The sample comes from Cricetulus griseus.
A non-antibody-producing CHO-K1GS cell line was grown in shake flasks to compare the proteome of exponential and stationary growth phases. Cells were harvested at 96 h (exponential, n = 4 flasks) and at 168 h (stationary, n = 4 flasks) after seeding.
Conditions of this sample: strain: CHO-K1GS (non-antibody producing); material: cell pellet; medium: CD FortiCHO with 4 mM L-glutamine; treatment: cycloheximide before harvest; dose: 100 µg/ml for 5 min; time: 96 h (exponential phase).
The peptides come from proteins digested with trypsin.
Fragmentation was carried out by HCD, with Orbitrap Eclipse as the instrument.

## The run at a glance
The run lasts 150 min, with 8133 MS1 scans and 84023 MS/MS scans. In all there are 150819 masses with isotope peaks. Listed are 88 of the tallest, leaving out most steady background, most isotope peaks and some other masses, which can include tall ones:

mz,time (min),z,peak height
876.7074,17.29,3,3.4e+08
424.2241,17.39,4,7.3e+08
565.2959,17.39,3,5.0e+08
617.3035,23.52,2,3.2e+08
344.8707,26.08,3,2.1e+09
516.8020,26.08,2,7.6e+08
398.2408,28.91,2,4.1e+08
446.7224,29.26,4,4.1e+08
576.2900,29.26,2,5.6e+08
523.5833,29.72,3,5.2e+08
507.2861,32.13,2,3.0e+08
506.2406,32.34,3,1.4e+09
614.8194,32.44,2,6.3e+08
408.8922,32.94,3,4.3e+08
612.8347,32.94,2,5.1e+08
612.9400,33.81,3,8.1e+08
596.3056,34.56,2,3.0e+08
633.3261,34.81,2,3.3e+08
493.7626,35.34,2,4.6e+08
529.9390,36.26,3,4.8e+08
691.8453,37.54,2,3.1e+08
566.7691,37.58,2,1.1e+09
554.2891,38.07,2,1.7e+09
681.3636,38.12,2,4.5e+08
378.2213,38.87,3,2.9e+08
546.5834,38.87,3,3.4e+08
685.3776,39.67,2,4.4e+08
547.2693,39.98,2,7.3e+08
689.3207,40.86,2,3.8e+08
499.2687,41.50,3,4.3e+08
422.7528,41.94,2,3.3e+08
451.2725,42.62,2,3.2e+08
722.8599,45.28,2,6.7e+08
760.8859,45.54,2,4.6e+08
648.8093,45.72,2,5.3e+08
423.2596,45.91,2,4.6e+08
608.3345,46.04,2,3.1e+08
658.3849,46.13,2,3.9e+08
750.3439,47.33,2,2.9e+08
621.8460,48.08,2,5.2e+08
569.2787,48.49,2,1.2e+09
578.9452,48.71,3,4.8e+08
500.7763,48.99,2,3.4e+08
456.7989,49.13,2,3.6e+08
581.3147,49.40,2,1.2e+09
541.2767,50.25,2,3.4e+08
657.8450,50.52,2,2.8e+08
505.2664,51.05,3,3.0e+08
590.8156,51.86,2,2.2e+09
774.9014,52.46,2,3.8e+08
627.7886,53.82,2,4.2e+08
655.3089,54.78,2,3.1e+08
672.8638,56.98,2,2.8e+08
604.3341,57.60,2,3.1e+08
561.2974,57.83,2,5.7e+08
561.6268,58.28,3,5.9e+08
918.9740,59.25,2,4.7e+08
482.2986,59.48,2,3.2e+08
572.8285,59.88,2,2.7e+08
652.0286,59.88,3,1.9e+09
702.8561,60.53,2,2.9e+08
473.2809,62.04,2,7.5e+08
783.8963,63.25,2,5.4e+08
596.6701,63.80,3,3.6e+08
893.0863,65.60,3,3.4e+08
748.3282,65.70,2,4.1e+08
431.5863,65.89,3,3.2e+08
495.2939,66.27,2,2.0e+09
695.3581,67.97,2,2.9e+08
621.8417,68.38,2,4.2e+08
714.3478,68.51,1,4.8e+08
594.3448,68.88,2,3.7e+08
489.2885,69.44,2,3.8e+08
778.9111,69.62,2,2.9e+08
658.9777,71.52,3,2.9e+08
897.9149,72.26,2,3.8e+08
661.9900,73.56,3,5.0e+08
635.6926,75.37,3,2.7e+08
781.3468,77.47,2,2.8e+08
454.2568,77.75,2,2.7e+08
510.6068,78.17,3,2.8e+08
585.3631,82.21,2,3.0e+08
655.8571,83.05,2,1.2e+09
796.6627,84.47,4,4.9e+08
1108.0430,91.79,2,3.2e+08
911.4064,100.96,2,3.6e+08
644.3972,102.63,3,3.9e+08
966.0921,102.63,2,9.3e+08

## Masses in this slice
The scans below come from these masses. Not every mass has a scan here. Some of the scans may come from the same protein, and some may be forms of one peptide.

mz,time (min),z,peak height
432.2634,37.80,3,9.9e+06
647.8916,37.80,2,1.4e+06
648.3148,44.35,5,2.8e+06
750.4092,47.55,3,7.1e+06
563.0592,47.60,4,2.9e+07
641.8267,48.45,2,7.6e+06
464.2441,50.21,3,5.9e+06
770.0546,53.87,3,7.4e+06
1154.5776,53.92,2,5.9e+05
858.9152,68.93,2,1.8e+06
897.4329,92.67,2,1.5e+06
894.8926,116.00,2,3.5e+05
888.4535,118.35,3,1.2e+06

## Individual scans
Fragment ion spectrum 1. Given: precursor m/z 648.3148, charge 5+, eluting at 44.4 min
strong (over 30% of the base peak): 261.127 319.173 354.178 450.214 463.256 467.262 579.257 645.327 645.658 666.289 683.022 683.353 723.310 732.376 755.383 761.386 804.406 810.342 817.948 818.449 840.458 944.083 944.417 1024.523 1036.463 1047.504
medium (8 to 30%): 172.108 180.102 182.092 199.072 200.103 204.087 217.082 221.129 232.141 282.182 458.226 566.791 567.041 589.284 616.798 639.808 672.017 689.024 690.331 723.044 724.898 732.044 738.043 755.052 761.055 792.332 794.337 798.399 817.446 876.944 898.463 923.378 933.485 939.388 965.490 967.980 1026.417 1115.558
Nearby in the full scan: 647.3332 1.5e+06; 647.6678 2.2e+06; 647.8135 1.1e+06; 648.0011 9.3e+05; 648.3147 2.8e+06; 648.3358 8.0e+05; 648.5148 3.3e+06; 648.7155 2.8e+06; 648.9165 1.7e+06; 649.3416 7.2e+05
Ranked matches:
1. QAPQVHVDKEVAHRPGSDLFSESGSEMSGR (confidence 90%)
Labelled peaks: 172.108 is a2; 182.092 is b2-H2O; 200.103 is b2; 232.141 is y2; 319.173 is y3; 450.214 is y4; 566.791 is b10++; 579.257 is y5; 666.289 is y6; 689.024 is b19+++; 723.310 is y7; 738.043 is b20+++; 792.332 is y8-H2O; 810.342 is y8; 939.388 is y9; 967.980 is b18-NH3++; 1024.523 is b19-NH3++; 1026.417 is y10; 1115.558 is b10-NH3

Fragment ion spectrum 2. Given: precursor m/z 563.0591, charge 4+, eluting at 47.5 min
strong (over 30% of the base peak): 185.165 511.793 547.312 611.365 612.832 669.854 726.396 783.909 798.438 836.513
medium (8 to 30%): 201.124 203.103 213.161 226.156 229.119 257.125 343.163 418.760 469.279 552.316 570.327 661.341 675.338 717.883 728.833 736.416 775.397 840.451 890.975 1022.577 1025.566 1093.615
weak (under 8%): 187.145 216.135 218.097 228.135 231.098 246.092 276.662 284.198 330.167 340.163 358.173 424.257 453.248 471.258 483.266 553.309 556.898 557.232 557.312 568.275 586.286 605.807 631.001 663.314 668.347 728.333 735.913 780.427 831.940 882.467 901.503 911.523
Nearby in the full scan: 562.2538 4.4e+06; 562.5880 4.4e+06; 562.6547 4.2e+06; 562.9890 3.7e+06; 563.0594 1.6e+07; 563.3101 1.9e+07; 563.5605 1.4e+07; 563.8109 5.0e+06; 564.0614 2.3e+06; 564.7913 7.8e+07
Ranked matches:
1. VLAGQTLDINMAGEPKPNRPK (confidence 99%)
Labelled peaks: 185.165 is a2; 201.124 is internal-LD-CO; 213.161 is b2; 218.097 is internal-NM-CO; 226.156 is y2-H2O; 228.135 is internal-IN; 229.119 is internal-LD; 246.092 is internal-NM; 257.125 is internal-AGQ; 284.198 is b3; 330.167 is internal-TLD; 343.163 is internal-DIN; 358.173 is internal-AGQT; 418.760 is y7++; 469.279 is b5; 511.793 is y9++; 547.312 is y10++; 552.316 is b6-H2O; 570.327 is b6; 611.365 is y5; 612.832 is y11++; 661.341 is y12-NH3++; 669.854 is y12++; 717.883 is y13-NH3++; 726.396 is y13++; 775.397 is y14-NH3++; 780.427 is b8-H2O; 783.909 is y14++; 798.438 is b8; 831.940 is y15-NH3++; 836.513 is y7; 840.451 is y15++; 882.467 is y16-NH3++; 890.975 is y16++; 911.523 is b9; 1022.577 is y9; 1025.566 is b10; 1093.615 is y10

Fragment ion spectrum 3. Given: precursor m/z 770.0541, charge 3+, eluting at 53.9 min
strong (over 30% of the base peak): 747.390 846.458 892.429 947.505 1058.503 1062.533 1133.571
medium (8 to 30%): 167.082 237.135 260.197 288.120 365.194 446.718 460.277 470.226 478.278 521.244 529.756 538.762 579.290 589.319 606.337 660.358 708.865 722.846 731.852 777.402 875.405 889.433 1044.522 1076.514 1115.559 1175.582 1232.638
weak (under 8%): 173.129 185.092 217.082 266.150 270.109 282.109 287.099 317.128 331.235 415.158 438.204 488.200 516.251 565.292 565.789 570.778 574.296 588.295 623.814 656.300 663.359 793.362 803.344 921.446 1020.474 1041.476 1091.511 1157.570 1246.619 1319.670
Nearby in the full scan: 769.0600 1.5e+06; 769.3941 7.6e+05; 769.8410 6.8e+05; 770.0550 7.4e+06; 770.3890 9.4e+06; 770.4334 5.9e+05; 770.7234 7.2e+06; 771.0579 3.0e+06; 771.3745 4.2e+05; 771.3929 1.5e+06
Ranked matches:
1. VHQLQGNDPSVADTVSAEEALK (confidence 99%)
Labelled peaks: 167.082 is internal-PS-H2O; 185.092 is internal-PS; 217.082 is internal-DT; 237.135 is b2; 260.197 is y2; 270.109 is internal-ADT-H2O; 287.099 is internal-GND; 288.120 is internal-ADT; 331.235 is y3; 365.194 is b3; 415.158 is internal-QGND; 438.204 is b8-NH3++; 446.718 is b8++; 460.277 is y4; 470.226 is internal-PSVAD; 478.278 is b4; 529.756 is b10-H2O++; 538.762 is b10++; 579.290 is b11-H2O++; 588.295 is b11++; 589.319 is y5; 606.337 is b5; 623.814 is b12++; 660.358 is y6; 663.359 is b6; 708.865 is y14++; 722.846 is b14-H2O++; 731.852 is b14++; 747.390 is y7; 777.402 is b7; 846.458 is y8; 875.405 is b8-NH3; 892.429 is b8; 947.505 is y9; 1044.522 is y10-H2O; 1058.503 is b10-H2O; 1062.533 is y10; 1076.514 is b10; 1115.559 is y11-H2O; 1133.571 is y11; 1157.570 is b11-H2O; 1175.582 is b11; 1232.638 is y12; 1246.619 is b12; 1319.670 is y13

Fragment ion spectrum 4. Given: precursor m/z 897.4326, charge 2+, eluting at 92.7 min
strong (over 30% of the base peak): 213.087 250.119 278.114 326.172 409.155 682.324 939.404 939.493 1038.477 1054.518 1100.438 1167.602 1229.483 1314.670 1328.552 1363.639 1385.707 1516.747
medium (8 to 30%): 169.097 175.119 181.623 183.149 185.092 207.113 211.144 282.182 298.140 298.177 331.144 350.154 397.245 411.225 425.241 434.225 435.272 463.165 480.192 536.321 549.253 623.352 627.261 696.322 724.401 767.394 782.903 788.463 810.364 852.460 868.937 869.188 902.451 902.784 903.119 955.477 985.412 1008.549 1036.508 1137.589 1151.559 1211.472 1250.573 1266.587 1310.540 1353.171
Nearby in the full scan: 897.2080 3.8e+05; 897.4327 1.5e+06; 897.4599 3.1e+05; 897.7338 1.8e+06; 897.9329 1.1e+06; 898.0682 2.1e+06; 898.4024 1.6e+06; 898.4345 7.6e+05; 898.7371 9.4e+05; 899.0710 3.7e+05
Ranked matches:
1. NYMAFLDSQTSTFIR (confidence 99%)
Labelled peaks: 175.119 is y1; 250.119 is a2; 278.114 is b2; 350.154 is internal-MAF; 409.155 is b3; 435.272 is y3; 463.165 is b4-NH3; 480.192 is b4; 536.321 is y4; 623.352 is y5; 627.261 is b5; 724.401 is y6; 852.460 is y7; 939.493 is y8; 1036.508 is y9-H2O; 1054.518 is y9; 1167.602 is y10; 1314.670 is y11; 1385.707 is y12; 1516.747 is y13
Probable co-eluting peptide: APLATGEDDDDEVPDLVENFDEASK/3 at m/z 897.73, with 169.097 is b2; 282.182 is b3; 434.225 is y4; 549.253 is y5; 696.322 is y6; 810.364 is y7; 939.404 is y8; 985.412 is b10; 1038.477 is y9; 1100.438 is b11; 1151.559 is y10; 1229.483 is b12; 1266.587 is y11; 1328.552 is b13; 1363.639 is y12

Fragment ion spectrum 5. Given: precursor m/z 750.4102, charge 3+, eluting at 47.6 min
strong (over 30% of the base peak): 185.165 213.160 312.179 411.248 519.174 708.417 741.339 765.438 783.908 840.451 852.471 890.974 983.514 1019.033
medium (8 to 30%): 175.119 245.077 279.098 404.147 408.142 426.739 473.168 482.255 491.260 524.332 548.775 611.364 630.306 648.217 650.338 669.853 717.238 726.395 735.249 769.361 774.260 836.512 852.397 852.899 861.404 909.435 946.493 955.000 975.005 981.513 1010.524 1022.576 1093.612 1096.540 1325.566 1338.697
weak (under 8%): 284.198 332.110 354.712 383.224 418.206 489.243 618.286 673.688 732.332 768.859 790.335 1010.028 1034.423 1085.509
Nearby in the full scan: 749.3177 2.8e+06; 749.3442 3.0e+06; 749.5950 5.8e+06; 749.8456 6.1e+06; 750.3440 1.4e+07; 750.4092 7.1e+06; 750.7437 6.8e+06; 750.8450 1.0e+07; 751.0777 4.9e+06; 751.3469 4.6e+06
The same neutral mass as scan 2, in a different charge state and at about the same time. The peaks in common include scan 2's y7, y9, y10, y12++, y13++, y14++, y15++ and y16++.
Ranked matches:
1. VLAGQTLDINMAGEPKPNRPK (confidence 90%)
2. VLAGQTLDINMAGEKPPNRPK (confidence 10%)
Labelled peaks (best match): 185.165 is a2; 213.160 is b2; 284.198 is b3; 611.364 is y5; 669.853 is y12++; 726.395 is y13++; 783.908 is y14++; 836.512 is y7; 840.451 is y15++; 890.974 is y16++; 946.493 is y17-NH3++; 955.000 is y17++; 975.005 is y18-NH3++; 983.514 is y18++; 1010.028 is y19-H2O++; 1010.524 is y19-NH3++; 1019.033 is y19++; 1022.576 is y9; 1093.612 is y10; 1338.697 is y12
Probable co-eluting peptide: FPDREENPVHSVEPSIQENGDEAGEGR/4 at m/z 749.34, with 175.119 is y1; 418.206 is y4; 489.243 is y5; 618.286 is y6; 790.335 is y8

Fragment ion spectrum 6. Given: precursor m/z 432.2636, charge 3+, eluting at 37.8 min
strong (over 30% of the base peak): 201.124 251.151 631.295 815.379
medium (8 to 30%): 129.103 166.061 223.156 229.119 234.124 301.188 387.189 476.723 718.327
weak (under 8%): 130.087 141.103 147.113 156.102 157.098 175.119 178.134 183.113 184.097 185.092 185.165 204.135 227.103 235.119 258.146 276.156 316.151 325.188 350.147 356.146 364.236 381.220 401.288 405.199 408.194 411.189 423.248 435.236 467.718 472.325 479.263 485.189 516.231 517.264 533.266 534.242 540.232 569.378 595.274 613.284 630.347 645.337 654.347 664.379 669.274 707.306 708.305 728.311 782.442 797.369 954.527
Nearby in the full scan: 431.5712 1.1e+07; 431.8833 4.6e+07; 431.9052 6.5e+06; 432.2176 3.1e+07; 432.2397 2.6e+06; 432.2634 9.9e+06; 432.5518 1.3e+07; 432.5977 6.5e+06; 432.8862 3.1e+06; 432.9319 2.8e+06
Ranked matches:
1. VLKPVQLTDPGK (confidence 90%)
Labelled peaks: 129.103 is y1-H2O; 130.087 is y1-NH3; 147.113 is y1; 185.165 is a2; 204.135 is y2; 301.188 is y3; 517.264 is y5; 630.347 is y6; 954.527 is y9
Probable co-eluting peptide: DLLHPSPEEEK/3 at m/z 431.88, with 229.119 is b2; 276.156 is y2; 405.199 is y3; 479.263 is b4; 534.242 is y4; 631.295 is y5; 718.327 is y6; 815.379 is y7

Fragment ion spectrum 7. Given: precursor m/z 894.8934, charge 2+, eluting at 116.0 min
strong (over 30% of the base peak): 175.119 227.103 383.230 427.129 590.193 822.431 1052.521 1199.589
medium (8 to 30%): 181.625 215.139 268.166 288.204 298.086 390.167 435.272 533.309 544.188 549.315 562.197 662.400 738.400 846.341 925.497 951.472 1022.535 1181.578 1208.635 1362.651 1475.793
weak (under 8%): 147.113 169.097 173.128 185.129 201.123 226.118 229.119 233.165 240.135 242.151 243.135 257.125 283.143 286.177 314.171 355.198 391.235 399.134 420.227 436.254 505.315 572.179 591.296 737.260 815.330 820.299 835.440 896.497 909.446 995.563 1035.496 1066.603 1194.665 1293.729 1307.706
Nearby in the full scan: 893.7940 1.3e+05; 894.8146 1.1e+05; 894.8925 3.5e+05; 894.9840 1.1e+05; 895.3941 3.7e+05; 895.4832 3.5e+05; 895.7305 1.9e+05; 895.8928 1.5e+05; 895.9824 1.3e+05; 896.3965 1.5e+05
Ranked matches:
1. C[Pyro-carbamidomethyl]GPEYFTEC[Carbamidomethyl]LNFIR (confidence 70%)
Labelled peaks: 175.119 is y1; 227.103 is internal-PE; 288.204 is y2; 298.086 is b3; 390.167 is internal-PEY; 399.134 is a4; 427.129 is b4; 435.272 is y3; 549.315 is y4; 562.197 is a5; 572.179 is b5-H2O; 590.193 is b5; 591.296 is y9-H2O++; 662.400 is y5; 737.260 is b6; 820.299 is b7-H2O; 822.431 is y6; 951.472 is y7; 1035.496 is y8-NH3; 1052.521 is y8; 1181.578 is y9-H2O; 1199.589 is y9; 1362.651 is y10

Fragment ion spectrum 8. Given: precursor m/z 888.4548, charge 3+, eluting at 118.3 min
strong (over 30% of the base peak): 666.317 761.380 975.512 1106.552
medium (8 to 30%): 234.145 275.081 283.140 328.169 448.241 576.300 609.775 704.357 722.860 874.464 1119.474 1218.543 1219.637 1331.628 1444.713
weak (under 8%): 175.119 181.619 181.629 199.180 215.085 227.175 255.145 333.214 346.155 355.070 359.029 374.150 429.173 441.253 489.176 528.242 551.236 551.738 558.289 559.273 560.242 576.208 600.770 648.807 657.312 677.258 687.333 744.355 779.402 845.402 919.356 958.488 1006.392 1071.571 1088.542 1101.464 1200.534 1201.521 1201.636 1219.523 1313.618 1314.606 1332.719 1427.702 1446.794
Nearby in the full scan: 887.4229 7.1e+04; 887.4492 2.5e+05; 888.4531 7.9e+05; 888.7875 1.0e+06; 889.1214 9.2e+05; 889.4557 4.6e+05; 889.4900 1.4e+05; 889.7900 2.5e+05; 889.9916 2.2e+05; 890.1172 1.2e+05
Ranked matches:
1. GGC[Carbamidomethyl]VDSTNQSLVLLLMTLGQQDVSK (confidence 99%)
Labelled peaks: 199.180 is internal-LL-CO; 227.175 is internal-LL; 234.145 is y2; 275.081 is b3; 333.214 is y3; 346.155 is a4; 374.150 is b4; 429.173 is internal-GQQD; 448.241 is y4; 489.176 is b5; 558.289 is y5-H2O; 559.273 is y5-NH3; 576.208 is b6; 576.300 is y5; 677.258 is b7; 687.333 is y6-NH3; 704.357 is y6; 744.355 is y7-NH3; 761.380 is y7; 874.464 is y8; 919.356 is b9; 958.488 is y9-NH3; 975.512 is y9; 1006.392 is b10; 1088.542 is y10-H2O; 1101.464 is b11-H2O; 1106.552 is y10; 1119.474 is b11; 1200.534 is b12-H2O; 1201.521 is b12-NH3; 1201.636 is y11-H2O; 1218.543 is b12; 1219.637 is y11; 1313.618 is b13-H2O; 1314.606 is b13-NH3; 1331.628 is b13; 1332.719 is y12; 1444.713 is b14

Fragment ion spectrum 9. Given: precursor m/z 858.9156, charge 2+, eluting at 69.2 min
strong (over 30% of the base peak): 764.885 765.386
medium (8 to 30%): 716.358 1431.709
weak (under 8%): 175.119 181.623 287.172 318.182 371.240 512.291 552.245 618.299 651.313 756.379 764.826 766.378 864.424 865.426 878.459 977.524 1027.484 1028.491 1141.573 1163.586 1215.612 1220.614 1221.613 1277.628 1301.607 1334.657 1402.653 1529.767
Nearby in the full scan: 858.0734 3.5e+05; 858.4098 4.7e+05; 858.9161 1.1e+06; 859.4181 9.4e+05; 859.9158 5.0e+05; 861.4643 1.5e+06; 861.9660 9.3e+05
Ranked matches:
1. GMPPGGGGEVLFSC[Carbamidomethyl]PVR (confidence 99%)
Labelled peaks: 175.119 is y1; 371.240 is y3; 618.299 is y5; 716.358 is y14++; 756.379 is y15-NH3++; 764.885 is y15++; 765.386 is y15++ iso1; 878.459 is y7; 977.524 is y8; 1163.586 is y10; 1220.614 is y11; 1221.613 is y11 iso1; 1277.628 is y12; 1334.657 is y13; 1431.709 is y14

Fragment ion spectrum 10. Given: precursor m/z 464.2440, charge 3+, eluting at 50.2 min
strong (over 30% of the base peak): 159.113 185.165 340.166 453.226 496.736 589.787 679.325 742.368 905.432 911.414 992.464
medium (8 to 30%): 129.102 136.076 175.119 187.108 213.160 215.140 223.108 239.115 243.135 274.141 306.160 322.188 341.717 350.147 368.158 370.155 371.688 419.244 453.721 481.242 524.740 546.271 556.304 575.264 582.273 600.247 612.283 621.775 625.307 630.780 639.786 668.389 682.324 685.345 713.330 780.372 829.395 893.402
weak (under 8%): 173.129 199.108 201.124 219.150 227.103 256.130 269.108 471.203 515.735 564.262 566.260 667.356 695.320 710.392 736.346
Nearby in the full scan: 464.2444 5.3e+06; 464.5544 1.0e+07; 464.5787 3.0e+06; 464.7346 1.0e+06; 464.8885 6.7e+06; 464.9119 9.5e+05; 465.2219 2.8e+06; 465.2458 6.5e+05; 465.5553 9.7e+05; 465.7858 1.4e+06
Ranked matches:
1. VISVSYGEHLMR (confidence 99%)
Labelled peaks: 136.076 is Y immonium; 159.113 is internal-SV-CO; 173.129 is internal-IS-CO; 175.119 is y1; 185.165 is a2; 187.108 is internal-SV; 201.124 is internal-IS; 213.160 is b2; 256.130 is internal-SVS-H2O; 274.141 is internal-SVS; 306.160 is y2; 371.688 is y6++; 419.244 is y3; 496.736 is y8++; 546.271 is y9++; 556.304 is y4; 589.787 is y10++; 685.345 is y5; 742.368 is y6; 905.432 is y7; 992.464 is y8
Probable co-eluting peptide: LETHMTPEMFR/3 at m/z 464.55, with 243.135 is b2; 322.188 is y2; 453.226 is y3; 481.242 is b4; 582.273 is y4; 612.283 is b5; 679.325 is y5; 713.330 is b6; 780.372 is y6; 911.414 is y7

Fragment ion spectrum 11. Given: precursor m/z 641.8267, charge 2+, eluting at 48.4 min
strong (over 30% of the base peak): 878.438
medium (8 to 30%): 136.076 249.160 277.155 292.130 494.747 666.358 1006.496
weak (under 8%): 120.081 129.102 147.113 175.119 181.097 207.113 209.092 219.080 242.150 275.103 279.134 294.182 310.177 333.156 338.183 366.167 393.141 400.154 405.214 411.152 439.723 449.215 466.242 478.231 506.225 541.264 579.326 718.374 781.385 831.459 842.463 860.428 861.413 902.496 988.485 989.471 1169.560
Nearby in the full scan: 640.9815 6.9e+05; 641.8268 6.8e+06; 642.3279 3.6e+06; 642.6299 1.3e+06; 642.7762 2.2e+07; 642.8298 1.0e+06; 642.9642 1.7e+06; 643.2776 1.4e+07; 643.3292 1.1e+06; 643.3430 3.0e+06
Ranked matches:
1. LYQPDSLQYR (confidence 99%)
Labelled peaks: 136.076 is Y immonium; 175.119 is y1; 242.150 is internal-LQ; 249.160 is a2; 277.155 is b2; 292.130 is internal-YQ; 338.183 is y2; 405.214 is b3; 439.723 is y7++; 449.215 is y3-NH3; 466.242 is y3; 494.747 is y8-H2O++; 541.264 is internal-PDSLQ; 579.326 is y4; 666.358 is y5; 781.385 is y6; 860.428 is y7-H2O; 861.413 is y7-NH3; 878.438 is y7; 988.485 is y8-H2O; 989.471 is y8-NH3; 1006.496 is y8; 1169.560 is y9

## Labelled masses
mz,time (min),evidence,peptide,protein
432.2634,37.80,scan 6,VLKPVQLTDPGK,Rcl1
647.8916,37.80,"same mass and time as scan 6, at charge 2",VLKPVQLTDPGK,Rcl1
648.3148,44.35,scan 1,QAPQVHVDKEVAHRPGSDLFSESGSEMSGR,Elp1
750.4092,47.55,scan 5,VLAGQTLDINMAGEPKPNRPK,Raly
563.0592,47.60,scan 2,VLAGQTLDINMAGEPKPNRPK,Raly
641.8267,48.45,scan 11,LYQPDSLQYR,Elp1
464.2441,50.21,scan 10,VISVSYGEHLMR,Elp1
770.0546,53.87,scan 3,VHQLQGNDPSVADTVSAEEALK,Elp1
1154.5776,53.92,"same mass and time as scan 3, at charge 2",VHQLQGNDPSVADTVSAEEALK,Elp1
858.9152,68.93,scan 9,GMPPGGGGEVLFSC[Carbamidomethyl]PVR,Rcl1
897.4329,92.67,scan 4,NYMAFLDSQTSTFIR,Elp1
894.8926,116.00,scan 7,C[Pyro-carbamidomethyl]GPEYFTEC[Carbamidomethyl]LNFIR (uncertain),"Elp1, if the peptide is right"
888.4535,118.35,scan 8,GGC[Carbamidomethyl]VDSTNQSLVLLLMTLGQQDVSK,Rcl1

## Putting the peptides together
- Scans 1, 3, 4, 10 and 11: 5 peptides of Elongator complex protein 1 (Elp1, G3H9F5). These scans cover residues 858-879, 977-998, 1119-1133 and 1147-1176 of its 1331 residues. Scan 7 may belong here too.
- Scans 6, 8 and 9: 3 peptides of RNA 3'-terminal phosphate cyclase-like protein (Rcl1, A0A8C2M390). These scans cover residues 158-174, 176-187 and 290-314 of its 373 residues.